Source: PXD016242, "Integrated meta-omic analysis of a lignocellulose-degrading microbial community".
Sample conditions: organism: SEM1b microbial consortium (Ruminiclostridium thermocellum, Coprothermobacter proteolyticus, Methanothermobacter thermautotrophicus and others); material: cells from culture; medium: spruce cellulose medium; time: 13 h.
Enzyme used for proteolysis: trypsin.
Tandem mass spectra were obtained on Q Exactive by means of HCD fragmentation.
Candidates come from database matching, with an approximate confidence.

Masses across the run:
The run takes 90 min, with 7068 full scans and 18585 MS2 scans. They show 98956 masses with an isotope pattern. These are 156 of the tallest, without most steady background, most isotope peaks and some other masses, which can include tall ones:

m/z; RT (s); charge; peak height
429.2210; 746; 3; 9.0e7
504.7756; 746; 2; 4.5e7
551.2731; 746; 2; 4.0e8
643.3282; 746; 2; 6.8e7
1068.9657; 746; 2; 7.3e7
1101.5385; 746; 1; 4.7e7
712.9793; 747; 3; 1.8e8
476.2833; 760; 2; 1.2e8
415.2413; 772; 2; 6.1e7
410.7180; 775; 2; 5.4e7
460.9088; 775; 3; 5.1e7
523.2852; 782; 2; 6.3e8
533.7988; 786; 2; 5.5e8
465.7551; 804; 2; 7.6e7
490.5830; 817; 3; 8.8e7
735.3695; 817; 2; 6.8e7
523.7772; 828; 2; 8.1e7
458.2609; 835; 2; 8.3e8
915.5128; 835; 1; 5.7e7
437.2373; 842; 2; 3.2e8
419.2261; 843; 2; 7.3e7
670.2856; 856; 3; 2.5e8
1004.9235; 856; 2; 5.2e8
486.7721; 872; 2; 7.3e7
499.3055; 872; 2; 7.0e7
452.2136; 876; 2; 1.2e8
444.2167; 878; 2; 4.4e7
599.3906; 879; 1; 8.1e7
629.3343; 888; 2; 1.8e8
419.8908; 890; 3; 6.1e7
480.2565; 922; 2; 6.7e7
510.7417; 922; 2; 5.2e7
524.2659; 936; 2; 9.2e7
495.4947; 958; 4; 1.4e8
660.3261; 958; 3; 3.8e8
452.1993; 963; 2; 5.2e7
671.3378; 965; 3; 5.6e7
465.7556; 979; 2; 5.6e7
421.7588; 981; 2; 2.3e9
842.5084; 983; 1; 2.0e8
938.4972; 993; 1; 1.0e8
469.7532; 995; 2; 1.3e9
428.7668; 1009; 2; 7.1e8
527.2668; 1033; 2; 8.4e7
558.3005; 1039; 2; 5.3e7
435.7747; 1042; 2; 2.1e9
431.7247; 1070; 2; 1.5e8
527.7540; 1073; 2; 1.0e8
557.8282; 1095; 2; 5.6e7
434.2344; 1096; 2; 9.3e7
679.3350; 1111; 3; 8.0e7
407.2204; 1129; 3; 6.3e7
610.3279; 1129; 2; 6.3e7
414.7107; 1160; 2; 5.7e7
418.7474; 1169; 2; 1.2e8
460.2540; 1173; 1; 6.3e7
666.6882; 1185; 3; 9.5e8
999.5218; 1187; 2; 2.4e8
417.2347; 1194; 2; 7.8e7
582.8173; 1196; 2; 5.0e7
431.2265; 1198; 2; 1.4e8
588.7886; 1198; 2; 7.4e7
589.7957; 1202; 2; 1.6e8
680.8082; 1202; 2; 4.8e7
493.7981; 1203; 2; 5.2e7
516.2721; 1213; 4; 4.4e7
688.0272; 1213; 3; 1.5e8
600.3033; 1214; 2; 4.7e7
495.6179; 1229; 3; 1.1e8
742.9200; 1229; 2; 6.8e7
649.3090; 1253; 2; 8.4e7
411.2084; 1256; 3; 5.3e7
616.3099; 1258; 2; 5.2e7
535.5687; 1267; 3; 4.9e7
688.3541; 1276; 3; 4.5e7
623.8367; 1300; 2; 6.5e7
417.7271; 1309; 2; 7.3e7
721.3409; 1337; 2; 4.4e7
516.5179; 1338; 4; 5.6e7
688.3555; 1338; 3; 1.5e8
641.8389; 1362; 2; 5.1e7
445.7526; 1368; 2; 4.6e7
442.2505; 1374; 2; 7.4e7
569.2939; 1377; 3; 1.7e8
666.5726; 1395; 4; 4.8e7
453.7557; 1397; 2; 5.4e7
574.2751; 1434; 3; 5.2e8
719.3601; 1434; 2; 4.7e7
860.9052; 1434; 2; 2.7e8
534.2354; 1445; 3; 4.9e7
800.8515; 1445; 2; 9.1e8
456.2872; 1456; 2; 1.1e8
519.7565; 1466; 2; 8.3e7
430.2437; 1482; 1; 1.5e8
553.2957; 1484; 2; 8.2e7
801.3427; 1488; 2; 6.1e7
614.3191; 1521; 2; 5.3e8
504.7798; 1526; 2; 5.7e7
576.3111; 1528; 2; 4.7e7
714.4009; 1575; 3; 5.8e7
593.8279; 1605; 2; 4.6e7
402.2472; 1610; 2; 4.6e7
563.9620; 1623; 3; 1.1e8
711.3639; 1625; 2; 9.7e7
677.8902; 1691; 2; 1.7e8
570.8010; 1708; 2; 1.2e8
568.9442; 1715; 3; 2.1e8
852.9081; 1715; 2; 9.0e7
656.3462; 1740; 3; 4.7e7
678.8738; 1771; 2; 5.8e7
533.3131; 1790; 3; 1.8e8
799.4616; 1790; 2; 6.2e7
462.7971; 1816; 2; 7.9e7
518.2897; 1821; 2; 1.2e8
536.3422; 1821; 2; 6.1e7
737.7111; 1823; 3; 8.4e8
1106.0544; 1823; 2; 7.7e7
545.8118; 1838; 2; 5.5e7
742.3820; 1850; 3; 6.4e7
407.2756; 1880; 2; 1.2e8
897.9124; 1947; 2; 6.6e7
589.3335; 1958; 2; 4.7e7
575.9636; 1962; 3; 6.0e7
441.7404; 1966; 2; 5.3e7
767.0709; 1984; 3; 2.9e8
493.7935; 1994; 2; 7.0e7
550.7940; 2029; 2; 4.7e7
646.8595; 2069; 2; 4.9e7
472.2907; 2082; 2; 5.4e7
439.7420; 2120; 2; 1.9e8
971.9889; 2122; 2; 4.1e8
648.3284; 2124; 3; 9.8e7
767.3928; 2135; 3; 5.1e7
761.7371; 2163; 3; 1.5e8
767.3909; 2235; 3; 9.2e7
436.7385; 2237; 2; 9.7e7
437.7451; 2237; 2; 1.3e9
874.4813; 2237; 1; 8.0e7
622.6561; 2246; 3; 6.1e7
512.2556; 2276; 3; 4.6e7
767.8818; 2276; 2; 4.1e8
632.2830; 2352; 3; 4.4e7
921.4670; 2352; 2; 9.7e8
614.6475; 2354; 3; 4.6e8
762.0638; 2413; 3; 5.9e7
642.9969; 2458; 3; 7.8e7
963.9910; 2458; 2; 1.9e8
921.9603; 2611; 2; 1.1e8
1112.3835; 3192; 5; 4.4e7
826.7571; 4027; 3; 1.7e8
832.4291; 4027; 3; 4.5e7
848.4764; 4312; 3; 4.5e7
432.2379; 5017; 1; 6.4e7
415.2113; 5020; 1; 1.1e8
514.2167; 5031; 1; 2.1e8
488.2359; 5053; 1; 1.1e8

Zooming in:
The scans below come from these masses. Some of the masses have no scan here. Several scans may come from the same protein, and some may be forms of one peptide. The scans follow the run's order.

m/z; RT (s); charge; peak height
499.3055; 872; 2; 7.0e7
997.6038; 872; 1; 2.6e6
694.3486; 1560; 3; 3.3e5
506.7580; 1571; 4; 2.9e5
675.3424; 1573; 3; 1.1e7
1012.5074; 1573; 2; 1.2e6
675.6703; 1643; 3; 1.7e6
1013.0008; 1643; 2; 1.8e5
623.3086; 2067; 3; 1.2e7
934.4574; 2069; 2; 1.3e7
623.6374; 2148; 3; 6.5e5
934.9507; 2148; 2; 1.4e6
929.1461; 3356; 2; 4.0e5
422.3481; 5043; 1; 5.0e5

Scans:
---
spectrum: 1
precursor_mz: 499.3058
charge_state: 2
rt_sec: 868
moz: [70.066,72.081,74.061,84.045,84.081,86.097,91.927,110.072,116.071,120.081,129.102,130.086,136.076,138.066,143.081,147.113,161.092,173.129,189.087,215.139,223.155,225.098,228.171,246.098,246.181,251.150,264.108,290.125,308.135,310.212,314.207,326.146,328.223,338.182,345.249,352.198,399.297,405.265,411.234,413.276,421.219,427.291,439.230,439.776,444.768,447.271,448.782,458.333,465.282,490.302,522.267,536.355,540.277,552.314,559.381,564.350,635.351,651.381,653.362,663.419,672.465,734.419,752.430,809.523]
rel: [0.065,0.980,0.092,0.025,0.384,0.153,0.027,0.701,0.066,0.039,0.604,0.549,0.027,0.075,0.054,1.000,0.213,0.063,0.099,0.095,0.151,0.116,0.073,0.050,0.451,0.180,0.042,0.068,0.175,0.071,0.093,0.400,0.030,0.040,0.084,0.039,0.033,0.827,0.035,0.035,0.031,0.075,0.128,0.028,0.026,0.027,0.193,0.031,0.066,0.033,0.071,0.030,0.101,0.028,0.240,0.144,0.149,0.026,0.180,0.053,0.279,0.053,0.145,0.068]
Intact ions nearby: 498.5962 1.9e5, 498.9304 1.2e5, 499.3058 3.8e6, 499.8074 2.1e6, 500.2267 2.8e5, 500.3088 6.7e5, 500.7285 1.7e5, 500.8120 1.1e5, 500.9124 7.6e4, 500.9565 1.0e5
Fragment ions: 72.081 = imm V | 74.061 = a1+ | 84.081 = imm K-NH3 | 86.097 = imm L/I | 110.072 = imm H | 129.102 = y1-H2O+ | 130.086 = y1-NH3+ | 147.113 = y1+ | 161.092 = a2+ | 189.087 = b2+ | 215.139 = IT internal | 223.155 = HI-CO internal | 225.098 = SH internal | 228.171 = y2-H2O+ | 246.181 = y2+ | 251.150 = HI internal | 308.135 = b3-H2O+ | 314.207 = TLV internal | 326.146 = b3+ | 328.223 = y3-NH3+ | 338.182 = SHI internal | 345.249 = y3+ | 352.198 = HIT internal | 405.265 = y7++ | 411.234 = a4+ | 413.276 = TLVV internal | 421.219 = b4-H2O+ | 427.291 = ITLV internal | 439.230 = b4+ | 439.776 = y8-H2O++ | 448.782 = y8++ | 458.333 = y4+ | 465.282 = HITL internal | 490.302 = precursor-H2O++ | 522.267 = b5-H2O+ | 540.277 = b5+ | 559.381 = y5+ | 635.351 = b6-H2O+ | 653.362 = b6+ | 672.465 = y6+ | 734.419 = b7-H2O+ | 752.430 = b7+ | 809.523 = y7+
Candidates:
  TSHITLVVK - 99%
Protein: Large ribosomal subunit protein uL22 (rplV, A3DJH7, Acetivibrio thermocellus)

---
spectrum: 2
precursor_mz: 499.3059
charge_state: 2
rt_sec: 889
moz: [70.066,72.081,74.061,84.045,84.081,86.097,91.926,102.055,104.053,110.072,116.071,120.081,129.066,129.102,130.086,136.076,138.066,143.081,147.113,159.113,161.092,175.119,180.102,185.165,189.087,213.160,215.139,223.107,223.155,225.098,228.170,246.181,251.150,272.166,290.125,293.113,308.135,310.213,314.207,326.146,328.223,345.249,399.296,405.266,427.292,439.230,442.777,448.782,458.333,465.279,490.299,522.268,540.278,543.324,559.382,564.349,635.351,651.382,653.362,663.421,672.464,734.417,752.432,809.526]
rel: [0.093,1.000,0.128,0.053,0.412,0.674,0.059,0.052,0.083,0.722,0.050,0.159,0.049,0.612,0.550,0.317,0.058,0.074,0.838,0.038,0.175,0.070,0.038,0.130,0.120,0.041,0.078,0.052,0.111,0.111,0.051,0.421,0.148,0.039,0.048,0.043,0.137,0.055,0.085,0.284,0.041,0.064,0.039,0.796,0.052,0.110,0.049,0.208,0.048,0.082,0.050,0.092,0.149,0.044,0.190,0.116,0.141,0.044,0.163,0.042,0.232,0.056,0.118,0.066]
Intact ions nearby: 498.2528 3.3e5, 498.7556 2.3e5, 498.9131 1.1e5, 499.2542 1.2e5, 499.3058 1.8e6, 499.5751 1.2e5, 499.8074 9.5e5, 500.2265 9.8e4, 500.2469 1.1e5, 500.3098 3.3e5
The same precursor as scan 1 and at about the same time. Recurring here: scan 1's y2+, y3+, y4+, y5+, y6+, y7+, y7++ and y8++.
Fragment ions: 72.081 = imm V | 74.061 = a1+ | 84.081 = imm K-NH3 | 86.097 = imm L/I | 110.072 = imm H | 129.102 = y1-H2O+ | 130.086 = y1-NH3+ | 147.113 = y1+ | 161.092 = a2+ | 185.165 = LV-CO internal | 189.087 = b2+ | 213.160 = LV internal | 215.139 = IT internal | 223.155 = HI-CO internal | 225.098 = SH internal | 228.170 = y2-H2O+ | 246.181 = y2+ | 251.150 = HI internal | 308.135 = b3-H2O+ | 314.207 = TLV internal | 326.146 = b3+ | 328.223 = y3-NH3+ | 345.249 = y3+ | 405.266 = y7++ | 427.292 = ITLV internal | 439.230 = b4+ | 448.782 = y8++ | 458.333 = y4+ | 465.279 = HITL internal | 490.299 = precursor-H2O++ | 522.268 = b5-H2O+ | 540.278 = b5+ | 559.382 = y5+ | 635.351 = b6-H2O+ | 653.362 = b6+ | 672.464 = y6+ | 734.417 = b7-H2O+ | 752.432 = b7+ | 809.526 = y7+
Candidates:
  TSHITLVVK - 99%
Protein: Large ribosomal subunit protein uL22 (rplV, A3DJH7, Acetivibrio thermocellus)

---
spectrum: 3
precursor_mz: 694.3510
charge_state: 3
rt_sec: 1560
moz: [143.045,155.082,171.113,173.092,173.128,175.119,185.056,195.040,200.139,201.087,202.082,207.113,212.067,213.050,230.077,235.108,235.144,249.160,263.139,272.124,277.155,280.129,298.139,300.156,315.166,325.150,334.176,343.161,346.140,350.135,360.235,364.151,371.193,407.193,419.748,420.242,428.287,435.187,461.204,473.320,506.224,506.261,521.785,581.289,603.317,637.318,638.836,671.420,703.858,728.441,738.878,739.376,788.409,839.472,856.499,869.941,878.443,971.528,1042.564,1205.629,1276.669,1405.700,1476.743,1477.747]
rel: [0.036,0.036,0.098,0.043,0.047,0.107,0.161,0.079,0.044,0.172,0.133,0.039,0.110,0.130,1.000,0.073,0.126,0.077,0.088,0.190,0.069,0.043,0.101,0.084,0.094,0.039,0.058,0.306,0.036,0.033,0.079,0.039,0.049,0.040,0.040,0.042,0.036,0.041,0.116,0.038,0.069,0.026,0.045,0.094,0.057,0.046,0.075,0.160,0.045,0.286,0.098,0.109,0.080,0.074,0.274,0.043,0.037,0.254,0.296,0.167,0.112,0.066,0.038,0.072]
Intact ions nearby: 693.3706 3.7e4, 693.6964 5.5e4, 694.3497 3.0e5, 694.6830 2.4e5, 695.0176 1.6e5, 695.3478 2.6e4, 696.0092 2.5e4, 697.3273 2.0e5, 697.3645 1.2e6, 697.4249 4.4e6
Fragment ions: 155.082 = GP internal | 171.113 = VA internal | 173.092 = AE-CO internal | 175.119 = y1+ | 201.087 = AE internal | 202.082 = a2+ | 207.113 = AY-CO internal | 212.067 = b2-H2O+ | 213.050 = b2-NH3+ | 230.077 = b2+ | 235.108 = AY internal | 235.144 = YV-CO internal | 249.160 = LY-CO internal | 263.139 = YV internal | 272.124 = AEA internal | 277.155 = LY internal | 300.156 = VAE internal | 315.166 = a3+ | 325.150 = b3-H2O+ | 334.176 = YVA internal | 343.161 = b3+ | 346.140 = EAY-H2O internal | 350.135 = YAD internal | 360.235 = y2+ | 364.151 = EAY internal | 371.193 = VAEA internal | 419.748 = y7-H2O++ | 420.242 = y7-NH3++ | 435.187 = AEAY internal | 473.320 = y3+ | 506.224 = b4+ | 521.785 = y9++ | 603.317 = y10++ | 638.836 = y11++ | 671.420 = y5+ | 728.441 = y6+ | 738.878 = y13++ | 739.376 = y13++ isotope | 788.409 = y14++ | 839.472 = y7-NH3+ | 856.499 = y7+ | 869.941 = y15++ | 971.528 = y8+ | 1042.564 = y9+ | 1205.629 = y10+ | 1276.669 = y11+ | 1405.700 = y12+ | 1476.743 = y13+
Candidates:
  DNLYVAEAYADQGPTLK[+57.0215]R - 90%
Protein: Large ribosomal subunit protein uL22 (rplV, A3DJH7, Acetivibrio thermocellus)

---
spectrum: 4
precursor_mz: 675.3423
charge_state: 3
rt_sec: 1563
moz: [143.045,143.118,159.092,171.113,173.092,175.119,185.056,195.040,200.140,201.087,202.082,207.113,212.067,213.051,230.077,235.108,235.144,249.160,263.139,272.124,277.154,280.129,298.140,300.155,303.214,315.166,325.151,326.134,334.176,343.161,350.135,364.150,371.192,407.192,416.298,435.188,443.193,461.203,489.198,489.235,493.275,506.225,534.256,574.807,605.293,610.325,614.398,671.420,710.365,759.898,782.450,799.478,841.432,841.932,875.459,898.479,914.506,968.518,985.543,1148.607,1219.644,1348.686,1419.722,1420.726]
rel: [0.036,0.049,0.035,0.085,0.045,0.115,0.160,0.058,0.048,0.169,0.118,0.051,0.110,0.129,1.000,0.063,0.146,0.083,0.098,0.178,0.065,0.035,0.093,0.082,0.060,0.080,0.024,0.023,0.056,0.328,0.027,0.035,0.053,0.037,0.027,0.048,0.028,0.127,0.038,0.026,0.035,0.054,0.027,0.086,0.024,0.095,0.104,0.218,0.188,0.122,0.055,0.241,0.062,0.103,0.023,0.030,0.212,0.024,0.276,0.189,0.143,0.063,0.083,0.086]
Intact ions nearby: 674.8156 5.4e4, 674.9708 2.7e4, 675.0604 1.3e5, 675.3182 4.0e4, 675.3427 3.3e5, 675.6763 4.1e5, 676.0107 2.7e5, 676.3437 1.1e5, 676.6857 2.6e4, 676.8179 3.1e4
Compared with scan 3, this peptide measures about 57.03 Da lighter. The peaks in common include scan 3's b2+, b3+, b4+ and y1+. Moved by the same mass: that scan's y2+ to 303.214, y3+ to 416.298, y5+ to 614.398, y6+ to 671.420, y7+ to 799.478.
Fragment ions: 143.118 = VA-CO internal | 171.113 = VA internal | 173.092 = AE-CO internal | 175.119 = y1+ | 200.140 = y3-NH3++ | 201.087 = AE internal | 202.082 = a2+ | 207.113 = AY-CO internal | 212.067 = b2-H2O+ | 213.051 = b2-NH3+ | 230.077 = b2+ | 235.108 = AY internal | 235.144 = YV-CO internal | 249.160 = LY-CO internal | 263.139 = YV internal | 272.124 = AEA internal | 277.154 = LY internal | 300.155 = VAE internal | 303.214 = y2+ | 315.166 = a3+ | 325.151 = b3-H2O+ | 326.134 = b3-NH3+ | 334.176 = YVA internal | 343.161 = b3+ | 350.135 = YAD internal | 364.150 = EAY internal | 371.192 = VAEA internal | 416.298 = y3+ | 435.188 = AEAY internal | 489.198 = b4-NH3+ | 493.275 = y9++ | 506.225 = b4+ | 574.807 = y10++ | 605.293 = b5+ | 610.325 = y11++ | 614.398 = y5+ | 671.420 = y6+ | 710.365 = y13++ | 759.898 = y14++ | 782.450 = y7-NH3+ | 799.478 = y7+ | 841.432 = y15++ | 841.932 = y15++ isotope | 914.506 = y8+ | 968.518 = y9-NH3+ | 985.543 = y9+ | 1148.607 = y10+ | 1219.644 = y11+ | 1348.686 = y12+ | 1419.722 = y13+ | 1420.726 = y13+ isotope
Candidates:
  DNLYVAEAYADQGPTLKR - 99%
Protein: Large ribosomal subunit protein uL22 (rplV, A3DJH7, Acetivibrio thermocellus)

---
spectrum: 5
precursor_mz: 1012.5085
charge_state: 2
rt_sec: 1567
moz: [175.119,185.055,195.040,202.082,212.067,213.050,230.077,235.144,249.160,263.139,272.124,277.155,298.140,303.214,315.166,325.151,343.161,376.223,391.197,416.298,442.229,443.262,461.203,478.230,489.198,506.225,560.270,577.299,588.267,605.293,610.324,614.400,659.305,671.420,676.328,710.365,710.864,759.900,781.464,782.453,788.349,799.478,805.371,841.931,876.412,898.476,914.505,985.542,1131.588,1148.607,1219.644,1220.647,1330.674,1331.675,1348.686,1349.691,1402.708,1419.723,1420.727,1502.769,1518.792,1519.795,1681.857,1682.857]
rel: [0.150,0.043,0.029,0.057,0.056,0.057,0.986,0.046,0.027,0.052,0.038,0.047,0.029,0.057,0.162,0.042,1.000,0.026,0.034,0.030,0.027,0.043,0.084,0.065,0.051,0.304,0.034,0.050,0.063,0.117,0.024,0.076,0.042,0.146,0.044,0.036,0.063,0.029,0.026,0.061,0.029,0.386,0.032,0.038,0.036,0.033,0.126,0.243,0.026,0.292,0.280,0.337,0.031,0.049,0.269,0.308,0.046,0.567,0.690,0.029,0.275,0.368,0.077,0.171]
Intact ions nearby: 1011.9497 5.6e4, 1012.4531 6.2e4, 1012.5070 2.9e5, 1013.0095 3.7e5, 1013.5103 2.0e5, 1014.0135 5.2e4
Same neutral mass as scan 4, in a different charge state and at about the same time. Recurring here: scan 4's y9+, y10+, y11+, y11++, y12+, y13+, y13++ and y14++.
Fragment ions: 175.119 = y1+ | 202.082 = a2+ | 212.067 = b2-H2O+ | 213.050 = b2-NH3+ | 230.077 = b2+ | 235.144 = YV-CO internal | 249.160 = LY-CO internal | 263.139 = YV internal | 272.124 = AEA internal | 277.155 = LY internal | 303.214 = y2+ | 315.166 = a3+ | 325.151 = b3-H2O+ | 343.161 = b3+ | 376.223 = LYV internal | 391.197 = NLY internal | 416.298 = y3+ | 478.230 = a4+ | 489.198 = b4-NH3+ | 506.225 = b4+ | 577.299 = a5+ | 588.267 = b5-NH3+ | 605.293 = b5+ | 610.324 = y11++ | 614.400 = y5+ | 659.305 = b6-NH3+ | 671.420 = y6+ | 676.328 = b6+ | 710.365 = y13++ | 759.900 = y14++ | 781.464 = y7-H2O+ | 782.453 = y7-NH3+ | 788.349 = b7-NH3+ | 799.478 = y7+ | 805.371 = b7+ | 876.412 = b8+ | 914.505 = y8+ | 985.542 = y9+ | 1131.588 = y10-NH3+ | 1148.607 = y10+ | 1219.644 = y11+ | 1220.647 = y11+ isotope | 1330.674 = y12-H2O+ | 1331.675 = y12-H2O+ isotope | 1348.686 = y12+ | 1349.691 = y12+ isotope | 1402.708 = y13-NH3+ | 1419.723 = y13+ | 1420.727 = y13+ isotope | 1518.792 = y14+ | 1519.795 = y14+ isotope | 1681.857 = y15+
Candidates:
  DNLYVAEAYADQGPTLKR - 99%
Protein: Large ribosomal subunit protein uL22 (rplV, A3DJH7, Acetivibrio thermocellus)

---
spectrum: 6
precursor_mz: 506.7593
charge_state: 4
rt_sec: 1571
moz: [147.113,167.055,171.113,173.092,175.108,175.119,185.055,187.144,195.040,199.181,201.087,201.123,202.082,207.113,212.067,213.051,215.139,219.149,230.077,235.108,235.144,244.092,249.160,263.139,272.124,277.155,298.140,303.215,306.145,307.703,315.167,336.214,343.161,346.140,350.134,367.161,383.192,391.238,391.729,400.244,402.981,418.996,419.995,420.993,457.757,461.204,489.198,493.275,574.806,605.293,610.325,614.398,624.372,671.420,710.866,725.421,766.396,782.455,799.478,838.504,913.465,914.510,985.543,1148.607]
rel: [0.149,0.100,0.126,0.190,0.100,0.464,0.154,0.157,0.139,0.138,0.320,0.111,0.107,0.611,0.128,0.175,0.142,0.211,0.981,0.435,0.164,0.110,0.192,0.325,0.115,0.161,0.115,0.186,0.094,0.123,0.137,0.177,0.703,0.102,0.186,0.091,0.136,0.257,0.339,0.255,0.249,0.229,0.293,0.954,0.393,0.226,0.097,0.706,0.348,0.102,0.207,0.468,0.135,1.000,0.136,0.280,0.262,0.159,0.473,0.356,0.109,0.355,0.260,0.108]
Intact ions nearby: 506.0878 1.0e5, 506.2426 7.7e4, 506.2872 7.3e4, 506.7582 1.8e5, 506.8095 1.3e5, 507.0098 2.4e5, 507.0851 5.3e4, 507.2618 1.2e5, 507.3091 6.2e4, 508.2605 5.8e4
The same neutral mass as scan 4, in a different charge state and at about the same time. The peaks in common include that scan's y6+, y7+, y8+, y9+, y9++, y10+, y10++ and y11++.
Fragment ions: 171.113 = VA internal | 173.092 = AE-CO internal | 175.119 = y1+ | 187.144 = TL-CO internal | 201.087 = AE internal | 202.082 = a2+ | 207.113 = AY-CO internal | 212.067 = b2-H2O+ | 213.051 = b2-NH3+ | 215.139 = TL internal | 230.077 = b2+ | 235.108 = AY internal | 235.144 = YV-CO internal | 244.092 = DQ internal | 249.160 = LY-CO internal | 263.139 = YV internal | 272.124 = AEA internal | 277.155 = LY internal | 303.215 = y2+ | 306.145 = AYA internal | 307.703 = y5++ | 315.167 = a3+ | 336.214 = y6++ | 343.161 = b3+ | 350.134 = YAD internal | 391.238 = y7-H2O++ | 391.729 = y7-NH3++ | 400.244 = y7++ | 457.757 = y8++ | 489.198 = b4-NH3+ | 493.275 = y9++ | 574.806 = y10++ | 605.293 = b5+ | 610.325 = y11++ | 614.398 = y5+ | 671.420 = y6+ | 782.455 = y7-NH3+ | 799.478 = y7+ | 914.510 = y8+ | 985.543 = y9+ | 1148.607 = y10+
Candidates:
  DNLYVAEAYADQGPTLKR - 99%
Protein: Large ribosomal subunit protein uL22 (rplV, A3DJH7, Acetivibrio thermocellus)

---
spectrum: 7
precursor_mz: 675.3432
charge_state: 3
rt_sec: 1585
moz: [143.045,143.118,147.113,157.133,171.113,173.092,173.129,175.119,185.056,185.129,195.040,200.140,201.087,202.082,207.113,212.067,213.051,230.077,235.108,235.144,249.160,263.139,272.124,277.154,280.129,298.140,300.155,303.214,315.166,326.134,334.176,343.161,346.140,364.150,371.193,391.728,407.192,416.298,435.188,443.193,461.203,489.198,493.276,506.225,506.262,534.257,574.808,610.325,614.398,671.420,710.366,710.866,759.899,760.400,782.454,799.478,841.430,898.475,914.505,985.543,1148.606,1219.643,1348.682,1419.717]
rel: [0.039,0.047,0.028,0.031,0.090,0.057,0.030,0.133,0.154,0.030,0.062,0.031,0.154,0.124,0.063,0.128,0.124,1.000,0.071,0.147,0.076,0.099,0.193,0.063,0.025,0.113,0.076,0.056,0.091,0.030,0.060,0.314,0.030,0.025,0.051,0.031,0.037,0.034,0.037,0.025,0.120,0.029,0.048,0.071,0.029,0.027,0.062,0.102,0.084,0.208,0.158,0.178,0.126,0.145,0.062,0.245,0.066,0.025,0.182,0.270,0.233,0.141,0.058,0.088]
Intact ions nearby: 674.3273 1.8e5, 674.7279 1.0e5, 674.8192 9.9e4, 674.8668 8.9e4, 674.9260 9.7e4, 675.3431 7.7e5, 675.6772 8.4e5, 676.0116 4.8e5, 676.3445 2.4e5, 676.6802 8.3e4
Same neutral mass as scan 6, at another charge and at about the same time. Recurring here: that scan's y6+, y7+, y8+, y9+, y9++, y10+, y10++ and y11++.
Fragment ions: 143.118 = VA-CO internal | 171.113 = VA internal | 173.092 = AE-CO internal | 175.119 = y1+ | 200.140 = y3-NH3++ | 201.087 = AE internal | 202.082 = a2+ | 207.113 = AY-CO internal | 212.067 = b2-H2O+ | 213.051 = b2-NH3+ | 230.077 = b2+ | 235.108 = AY internal | 235.144 = YV-CO internal | 249.160 = LY-CO internal | 263.139 = YV internal | 272.124 = AEA internal | 277.154 = LY internal | 300.155 = VAE internal | 303.214 = y2+ | 315.166 = a3+ | 326.134 = b3-NH3+ | 334.176 = YVA internal | 343.161 = b3+ | 346.140 = EAY-H2O internal | 364.150 = EAY internal | 371.193 = VAEA internal | 391.728 = y7-NH3++ | 416.298 = y3+ | 435.188 = AEAY internal | 489.198 = b4-NH3+ | 493.276 = y9++ | 506.225 = b4+ | 574.808 = y10++ | 610.325 = y11++ | 614.398 = y5+ | 671.420 = y6+ | 710.366 = y13++ | 710.866 = y13++ isotope | 759.899 = y14++ | 760.400 = y14++ isotope | 782.454 = y7-NH3+ | 799.478 = y7+ | 841.430 = y15++ | 914.505 = y8+ | 985.543 = y9+ | 1148.606 = y10+ | 1219.643 = y11+ | 1348.682 = y12+ | 1419.717 = y13+
Candidates:
  DNLYVAEAYADQGPTLKR - 99%
Protein: Large ribosomal subunit protein uL22 (rplV, A3DJH7, Acetivibrio thermocellus)

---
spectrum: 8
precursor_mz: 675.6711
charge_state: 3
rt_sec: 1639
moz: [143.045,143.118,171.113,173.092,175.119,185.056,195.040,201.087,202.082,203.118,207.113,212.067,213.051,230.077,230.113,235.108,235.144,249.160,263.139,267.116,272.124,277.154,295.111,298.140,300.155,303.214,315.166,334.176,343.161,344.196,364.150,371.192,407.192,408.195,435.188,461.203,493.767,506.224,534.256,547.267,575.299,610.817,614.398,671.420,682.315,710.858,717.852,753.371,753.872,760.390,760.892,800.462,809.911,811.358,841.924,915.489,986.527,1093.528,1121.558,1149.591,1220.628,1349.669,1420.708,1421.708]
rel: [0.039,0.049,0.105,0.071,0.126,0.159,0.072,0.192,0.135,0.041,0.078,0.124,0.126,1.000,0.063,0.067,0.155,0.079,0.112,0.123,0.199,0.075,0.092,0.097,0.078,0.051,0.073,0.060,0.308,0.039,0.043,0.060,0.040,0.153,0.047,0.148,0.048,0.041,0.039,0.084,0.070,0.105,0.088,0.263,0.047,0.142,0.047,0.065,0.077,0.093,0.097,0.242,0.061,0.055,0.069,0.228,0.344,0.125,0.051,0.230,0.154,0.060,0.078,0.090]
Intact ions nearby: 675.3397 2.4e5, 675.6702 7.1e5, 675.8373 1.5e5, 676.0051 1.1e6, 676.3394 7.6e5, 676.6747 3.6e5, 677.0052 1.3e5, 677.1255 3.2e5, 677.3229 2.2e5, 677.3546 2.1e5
Compared with scan 6, the neutral mass is about 0.98 Da heavier. Shared peaks include scan 6's b2+, b3+, y1+, y2+, y5+ and y6+. Shifted by that mass, divided by the ion's charge: that scan's y7+ to 800.462, y8+ to 915.489, y9+ to 986.527, y9++ to 493.767, y10+ to 1149.591.
Fragment ions: 143.118 = VA-CO internal | 171.113 = VA internal | 173.092 = AE-CO internal | 175.119 = y1+ | 201.087 = AE internal | 202.082 = a2+ | 207.113 = AY-CO internal | 212.067 = b2-H2O+ | 213.051 = b2-NH3+ | 230.077 = b2+ | 235.108 = AY internal | 235.144 = YV-CO internal | 249.160 = LY-CO internal | 263.139 = YV internal | 272.124 = AEA internal | 277.154 = LY internal | 300.155 = VAE internal | 303.214 = y2+ | 315.166 = a3+ | 334.176 = YVA internal | 343.161 = b3+ | 364.150 = EAY internal | 371.192 = VAEA internal | 435.188 = AEAY internal | 493.767 = y9++ | 506.224 = b4+ | 575.299 = y10++ | 610.817 = y11++ | 614.398 = y5+ | 671.420 = y6+ | 710.858 = y13++ | 760.390 = y14++ | 760.892 = y14++ isotope | 800.462 = y7+ | 841.924 = y15++ | 915.489 = y8+ | 986.527 = y9+ | 1149.591 = y10+ | 1220.628 = y11+ | 1349.669 = y12+ | 1420.708 = y13+ | 1421.708 = y13+ isotope
Candidates:
  DNLYVAEAYADQ[+0.9840]GPTLKR - 99%
Protein: Large ribosomal subunit protein uL22 (rplV, A3DJH7, Acetivibrio thermocellus)

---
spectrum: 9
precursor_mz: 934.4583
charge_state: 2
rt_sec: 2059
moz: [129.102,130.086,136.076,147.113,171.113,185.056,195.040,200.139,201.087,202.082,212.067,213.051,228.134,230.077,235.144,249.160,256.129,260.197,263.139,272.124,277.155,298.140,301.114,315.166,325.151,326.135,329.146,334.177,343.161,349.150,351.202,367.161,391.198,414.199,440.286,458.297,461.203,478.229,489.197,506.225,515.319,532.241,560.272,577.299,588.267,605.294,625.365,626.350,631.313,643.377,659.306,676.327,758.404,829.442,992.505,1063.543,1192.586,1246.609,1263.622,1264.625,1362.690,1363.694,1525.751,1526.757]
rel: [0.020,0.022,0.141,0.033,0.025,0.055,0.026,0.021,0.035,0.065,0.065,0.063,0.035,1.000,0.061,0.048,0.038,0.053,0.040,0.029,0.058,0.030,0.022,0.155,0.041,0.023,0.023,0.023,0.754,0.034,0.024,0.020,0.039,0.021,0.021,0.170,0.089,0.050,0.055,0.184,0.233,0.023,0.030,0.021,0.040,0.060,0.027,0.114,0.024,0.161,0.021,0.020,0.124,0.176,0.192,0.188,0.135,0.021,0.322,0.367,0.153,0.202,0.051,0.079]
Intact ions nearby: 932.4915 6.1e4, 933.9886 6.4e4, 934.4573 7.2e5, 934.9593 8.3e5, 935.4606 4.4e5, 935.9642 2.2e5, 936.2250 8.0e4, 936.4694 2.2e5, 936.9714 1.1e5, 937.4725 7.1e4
Compared with scan 5, the neutral mass is about 156.10 Da lighter. The peaks in common include that scan's b2+, b3+, b4+, b5+ and b6+. Shifted by that mass: scan 5's y2+ to 147.113 (y1+ here), y3+ to 260.197 (y2+ here), y5+ to 458.297 (y4+ here), y6+ to 515.319 (y5+ here), y7+ to 643.377 (y6+ here).
Fragment ions: 129.102 = y1-H2O+ | 130.086 = y1-NH3+ | 136.076 = imm Y | 147.113 = y1+ | 171.113 = VA internal | 200.139 = NL-CO internal | 201.087 = AE internal | 202.082 = a2+ | 212.067 = b2-H2O+ | 213.051 = b2-NH3+ | 228.134 = NL internal | 230.077 = b2+ | 235.144 = YV-CO internal | 249.160 = LY-CO internal | 256.129 = GPT internal | 260.197 = y2+ | 263.139 = YV internal | 272.124 = AEA internal | 277.155 = LY internal | 301.114 = DQG internal | 315.166 = a3+ | 325.151 = b3-H2O+ | 326.135 = b3-NH3+ | 334.177 = YVA internal | 343.161 = b3+ | 391.198 = NLY internal | 440.286 = y4-H2O+ | 458.297 = y4+ | 478.229 = a4+ | 489.197 = b4-NH3+ | 506.225 = b4+ | 515.319 = y5+ | 577.299 = a5+ | 588.267 = b5-NH3+ | 605.294 = b5+ | 625.365 = y6-H2O+ | 626.350 = y6-NH3+ | 643.377 = y6+ | 659.306 = b6-NH3+ | 676.327 = b6+ | 758.404 = y7+ | 829.442 = y8+ | 992.505 = y9+ | 1063.543 = y10+ | 1192.586 = y11+ | 1263.622 = y12+ | 1264.625 = y12+ isotope | 1362.690 = y13+ | 1363.694 = y13+ isotope | 1525.751 = y14+ | 1526.757 = y14+ isotope
Candidates:
  DNLYVAEAYADQGPTLK - 99%
Protein: Large ribosomal subunit protein uL22 (rplV, A3DJH7, Acetivibrio thermocellus)

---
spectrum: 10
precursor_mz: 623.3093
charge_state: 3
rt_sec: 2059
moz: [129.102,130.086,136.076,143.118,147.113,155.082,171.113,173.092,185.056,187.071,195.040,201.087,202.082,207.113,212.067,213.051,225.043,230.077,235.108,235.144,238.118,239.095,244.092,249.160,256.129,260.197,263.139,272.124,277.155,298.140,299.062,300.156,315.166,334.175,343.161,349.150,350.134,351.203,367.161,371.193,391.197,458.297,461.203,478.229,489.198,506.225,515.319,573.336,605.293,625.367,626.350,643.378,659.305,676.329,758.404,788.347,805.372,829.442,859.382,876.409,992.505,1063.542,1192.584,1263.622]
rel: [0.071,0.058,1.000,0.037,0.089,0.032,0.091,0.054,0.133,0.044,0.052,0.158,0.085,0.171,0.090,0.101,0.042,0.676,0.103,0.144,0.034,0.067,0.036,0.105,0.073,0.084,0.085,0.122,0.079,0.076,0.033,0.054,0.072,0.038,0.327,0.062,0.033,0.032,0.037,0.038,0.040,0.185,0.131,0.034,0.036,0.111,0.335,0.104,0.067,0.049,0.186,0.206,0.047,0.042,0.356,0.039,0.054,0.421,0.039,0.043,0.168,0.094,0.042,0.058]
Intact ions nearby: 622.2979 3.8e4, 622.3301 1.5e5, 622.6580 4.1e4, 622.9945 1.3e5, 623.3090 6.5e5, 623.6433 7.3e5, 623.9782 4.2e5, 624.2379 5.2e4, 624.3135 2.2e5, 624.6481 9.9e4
The same neutral mass as scan 9, at another charge and at about the same time. Shared peaks include scan 9's y5+, y6+, y7+, y8+, y9+, y10+, y11+ and y12+.
Fragment ions: 129.102 = y1-H2O+ | 130.086 = y1-NH3+ | 136.076 = imm Y | 143.118 = VA-CO internal | 147.113 = y1+ | 155.082 = GP internal | 171.113 = VA internal | 173.092 = AE-CO internal | 187.071 = AD internal | 201.087 = AE internal | 202.082 = a2+ | 207.113 = AY-CO internal | 212.067 = b2-H2O+ | 213.051 = b2-NH3+ | 230.077 = b2+ | 235.108 = AY internal | 235.144 = YV-CO internal | 238.118 = GPT-H2O internal | 244.092 = DQ internal | 249.160 = y5-H2O++ | 256.129 = GPT internal | 260.197 = y2+ | 263.139 = YV internal | 272.124 = AEA internal | 277.155 = LY internal | 300.156 = VAE internal | 315.166 = a3+ | 334.175 = YVA internal | 343.161 = b3+ | 350.134 = YAD internal | 371.193 = y7-NH3++ | 391.197 = NLY internal | 458.297 = y4+ | 478.229 = a4+ | 489.198 = b4-NH3+ | 506.225 = b4+ | 515.319 = y5+ | 605.293 = b5+ | 625.367 = y6-H2O+ | 626.350 = y6-NH3+ | 643.378 = y6+ | 659.305 = b6-NH3+ | 676.329 = b6+ | 758.404 = y7+ | 788.347 = b7-NH3+ | 805.372 = b7+ | 829.442 = y8+ | 859.382 = b8-NH3+ | 876.409 = b8+ | 992.505 = y9+ | 1063.542 = y10+ | 1192.584 = y11+ | 1263.622 = y12+
Candidates:
  DNLYVAEAYADQGPTLK - 99%
Protein: Large ribosomal subunit protein uL22 (rplV, A3DJH7, Acetivibrio thermocellus)

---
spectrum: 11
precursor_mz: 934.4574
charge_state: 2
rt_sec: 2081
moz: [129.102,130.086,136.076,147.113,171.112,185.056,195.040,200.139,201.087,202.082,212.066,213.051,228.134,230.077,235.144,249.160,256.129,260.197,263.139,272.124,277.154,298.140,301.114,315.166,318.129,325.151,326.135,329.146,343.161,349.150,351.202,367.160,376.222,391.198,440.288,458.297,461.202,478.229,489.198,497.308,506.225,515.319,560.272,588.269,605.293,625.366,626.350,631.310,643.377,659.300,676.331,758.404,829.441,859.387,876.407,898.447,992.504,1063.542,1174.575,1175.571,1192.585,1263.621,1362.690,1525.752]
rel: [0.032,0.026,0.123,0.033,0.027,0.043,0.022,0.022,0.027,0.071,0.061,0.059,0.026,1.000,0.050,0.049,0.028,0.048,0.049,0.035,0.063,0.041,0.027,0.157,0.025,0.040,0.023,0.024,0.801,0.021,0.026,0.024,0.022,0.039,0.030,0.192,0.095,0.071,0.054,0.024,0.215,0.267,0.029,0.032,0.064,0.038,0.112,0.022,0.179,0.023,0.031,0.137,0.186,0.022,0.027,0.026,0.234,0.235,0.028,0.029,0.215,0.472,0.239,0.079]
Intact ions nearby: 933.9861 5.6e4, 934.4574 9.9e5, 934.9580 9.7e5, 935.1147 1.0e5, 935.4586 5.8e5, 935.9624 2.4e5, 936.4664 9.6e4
Same precursor as scan 9 and at about the same time. Shared peaks include scan 9's y7+, y8+, y9+, y10+, y11+, y12+, y13+ and y14+.
Fragment ions: 129.102 = y1-H2O+ | 130.086 = y1-NH3+ | 136.076 = imm Y | 147.113 = y1+ | 171.112 = VA internal | 200.139 = NL-CO internal | 201.087 = AE internal | 202.082 = a2+ | 212.066 = b2-H2O+ | 213.051 = b2-NH3+ | 228.134 = NL internal | 230.077 = b2+ | 235.144 = YV-CO internal | 249.160 = LY-CO internal | 256.129 = GPT internal | 260.197 = y2+ | 263.139 = YV internal | 272.124 = AEA internal | 277.154 = LY internal | 301.114 = DQG internal | 315.166 = a3+ | 325.151 = b3-H2O+ | 326.135 = b3-NH3+ | 343.161 = b3+ | 376.222 = LYV internal | 391.198 = NLY internal | 440.288 = y4-H2O+ | 458.297 = y4+ | 478.229 = a4+ | 489.198 = b4-NH3+ | 497.308 = y5-H2O+ | 506.225 = b4+ | 515.319 = y5+ | 588.269 = b5-NH3+ | 605.293 = b5+ | 625.366 = y6-H2O+ | 626.350 = y6-NH3+ | 643.377 = y6+ | 659.300 = b6-NH3+ | 676.331 = b6+ | 758.404 = y7+ | 829.441 = y8+ | 859.387 = b8-NH3+ | 876.407 = b8+ | 992.504 = y9+ | 1063.542 = y10+ | 1174.575 = y11-H2O+ | 1175.571 = y11-H2O+ isotope | 1192.585 = y11+ | 1263.621 = y12+ | 1362.690 = y13+ | 1525.752 = y14+
Candidates:
  DNLYVAEAYADQGPTLK - 99%
Protein: Large ribosomal subunit protein uL22 (rplV, A3DJH7, Acetivibrio thermocellus)

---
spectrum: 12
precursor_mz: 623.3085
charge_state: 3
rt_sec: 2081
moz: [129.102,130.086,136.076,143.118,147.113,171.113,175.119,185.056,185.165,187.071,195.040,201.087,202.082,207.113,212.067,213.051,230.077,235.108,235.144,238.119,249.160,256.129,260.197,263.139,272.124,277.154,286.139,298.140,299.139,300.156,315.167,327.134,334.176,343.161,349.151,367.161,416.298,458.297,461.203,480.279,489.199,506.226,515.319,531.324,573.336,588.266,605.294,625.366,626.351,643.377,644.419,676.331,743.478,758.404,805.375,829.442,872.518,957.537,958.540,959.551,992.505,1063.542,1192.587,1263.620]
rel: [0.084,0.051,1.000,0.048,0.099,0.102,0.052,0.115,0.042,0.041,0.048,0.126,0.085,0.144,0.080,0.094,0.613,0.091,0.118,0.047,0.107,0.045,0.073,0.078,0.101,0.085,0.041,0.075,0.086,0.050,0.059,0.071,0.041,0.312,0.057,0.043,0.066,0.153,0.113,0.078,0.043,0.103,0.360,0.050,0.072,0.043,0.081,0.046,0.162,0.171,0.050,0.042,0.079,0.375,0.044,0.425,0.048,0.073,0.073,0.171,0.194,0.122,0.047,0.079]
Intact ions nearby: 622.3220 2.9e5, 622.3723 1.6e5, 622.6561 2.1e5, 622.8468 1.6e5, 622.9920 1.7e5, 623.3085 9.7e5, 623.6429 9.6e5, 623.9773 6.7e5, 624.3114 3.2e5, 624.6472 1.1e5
Same neutral mass as scan 9, in a different charge state and at about the same time. Shared peaks include scan 9's y5+, y6+, y7+, y8+, y9+, y10+, y11+ and y12+.
Fragment ions: 129.102 = y1-H2O+ | 130.086 = y1-NH3+ | 136.076 = imm Y | 143.118 = VA-CO internal | 147.113 = y1+ | 171.113 = VA internal | 187.071 = AD internal | 201.087 = AE internal | 202.082 = a2+ | 207.113 = AY-CO internal | 212.067 = b2-H2O+ | 213.051 = b2-NH3+ | 230.077 = b2+ | 235.108 = AY internal | 235.144 = YV-CO internal | 238.119 = GPT-H2O internal | 249.160 = y5-H2O++ | 256.129 = GPT internal | 260.197 = y2+ | 263.139 = YV internal | 272.124 = AEA internal | 277.154 = LY internal | 300.156 = VAE internal | 315.167 = a3+ | 334.176 = YVA internal | 343.161 = b3+ | 458.297 = y4+ | 489.199 = b4-NH3+ | 506.226 = b4+ | 515.319 = y5+ | 588.266 = b5-NH3+ | 605.294 = b5+ | 625.366 = y6-H2O+ | 626.351 = y6-NH3+ | 643.377 = y6+ | 676.331 = b6+ | 758.404 = y7+ | 805.375 = b7+ | 829.442 = y8+ | 992.505 = y9+ | 1063.542 = y10+ | 1192.587 = y11+ | 1263.620 = y12+
Candidates:
  DNLYVAEAYADQGPTLK - 99%
Protein: Large ribosomal subunit protein uL22 (rplV, A3DJH7, Acetivibrio thermocellus)

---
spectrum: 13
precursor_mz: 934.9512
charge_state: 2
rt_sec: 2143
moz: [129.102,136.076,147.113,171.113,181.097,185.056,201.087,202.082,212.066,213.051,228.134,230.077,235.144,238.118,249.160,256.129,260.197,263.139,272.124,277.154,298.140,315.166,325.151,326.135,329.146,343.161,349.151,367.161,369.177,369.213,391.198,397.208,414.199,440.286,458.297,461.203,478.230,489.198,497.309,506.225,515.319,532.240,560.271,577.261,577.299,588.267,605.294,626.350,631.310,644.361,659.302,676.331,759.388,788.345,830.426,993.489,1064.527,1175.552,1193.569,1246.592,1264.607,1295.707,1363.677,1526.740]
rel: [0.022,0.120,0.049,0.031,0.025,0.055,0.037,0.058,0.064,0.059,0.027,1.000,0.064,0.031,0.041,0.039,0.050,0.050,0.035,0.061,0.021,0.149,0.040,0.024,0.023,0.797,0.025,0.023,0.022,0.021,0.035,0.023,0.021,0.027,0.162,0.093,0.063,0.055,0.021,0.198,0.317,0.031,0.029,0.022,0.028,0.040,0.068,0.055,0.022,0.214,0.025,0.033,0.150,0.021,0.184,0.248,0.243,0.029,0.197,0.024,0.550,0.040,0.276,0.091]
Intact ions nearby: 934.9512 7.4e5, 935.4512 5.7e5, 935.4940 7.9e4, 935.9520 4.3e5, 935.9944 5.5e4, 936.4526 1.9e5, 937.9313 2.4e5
Relative to scan 10, the neutral mass is about 0.98 Da heavier. Shared peaks include scan 10's b3+, b4+, b5+, b6+, y1+, y2+, y4+ and y5+. Moved by the same mass: scan 10's y6+ to 644.361, y7+ to 759.388, y8+ to 830.426, y9+ to 993.489, y10+ to 1064.527.
Fragment ions: 129.102 = y1-H2O+ | 136.076 = imm Y | 147.113 = y1+ | 171.113 = VA internal | 201.087 = AE internal | 202.082 = a2+ | 212.066 = b2-H2O+ | 213.051 = b2-NH3+ | 228.134 = NL internal | 230.077 = b2+ | 235.144 = YV-CO internal | 238.118 = GPT-H2O internal | 249.160 = LY-CO internal | 256.129 = GPT internal | 260.197 = y2+ | 263.139 = YV internal | 272.124 = AEA internal | 277.154 = LY internal | 315.166 = a3+ | 325.151 = b3-H2O+ | 326.135 = b3-NH3+ | 343.161 = b3+ | 369.213 = GPTL internal | 391.198 = NLY internal | 440.286 = y4-H2O+ | 458.297 = y4+ | 478.230 = a4+ | 489.198 = b4-NH3+ | 497.309 = y5-H2O+ | 506.225 = b4+ | 515.319 = y5+ | 577.299 = a5+ | 588.267 = b5-NH3+ | 605.294 = b5+ | 626.350 = y6-H2O+ | 644.361 = y6+ | 659.302 = b6-NH3+ | 676.331 = b6+ | 759.388 = y7+ | 788.345 = b7-NH3+ | 830.426 = y8+ | 993.489 = y9+ | 1064.527 = y10+ | 1175.552 = y11-H2O+ | 1193.569 = y11+ | 1246.592 = y12-H2O+ | 1264.607 = y12+ | 1363.677 = y13+ | 1526.740 = y14+
Candidates:
  DNLYVAEAYADQ[+0.9840]GPTLK - 99%
Protein: Large ribosomal subunit protein uL22 (rplV, A3DJH7, Acetivibrio thermocellus)

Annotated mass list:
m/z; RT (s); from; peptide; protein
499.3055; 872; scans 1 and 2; TSHITLVVK; rplV
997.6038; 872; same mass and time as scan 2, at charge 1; TSHITLVVK; rplV
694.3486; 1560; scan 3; DNLYVAEAYADQGPTLK[+57.0215]R; rplV
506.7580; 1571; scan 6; DNLYVAEAYADQGPTLKR; rplV
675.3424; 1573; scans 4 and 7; DNLYVAEAYADQGPTLKR; rplV
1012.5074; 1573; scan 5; DNLYVAEAYADQGPTLKR; rplV
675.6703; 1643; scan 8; DNLYVAEAYADQ[+0.9840]GPTLKR; rplV
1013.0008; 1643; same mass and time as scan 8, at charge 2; DNLYVAEAYADQ[+0.9840]GPTLKR; rplV
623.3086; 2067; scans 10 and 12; DNLYVAEAYADQGPTLK; rplV
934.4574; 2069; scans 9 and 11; DNLYVAEAYADQGPTLK; rplV
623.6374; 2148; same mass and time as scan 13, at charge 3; DNLYVAEAYADQ[+0.9840]GPTLK; rplV
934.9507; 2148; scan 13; DNLYVAEAYADQ[+0.9840]GPTLK; rplV
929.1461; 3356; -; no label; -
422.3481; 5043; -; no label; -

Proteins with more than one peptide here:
- Scans 1, 2, 3, 4, 5, 6, 7, 8, 9, 10, 11, 12 and 13: 3 peptides of Large ribosomal subunit protein uL22 (rplV, A3DJH7, Acetivibrio thermocellus). These scans cover residues 81-98 and 114-122 of its 125 residues.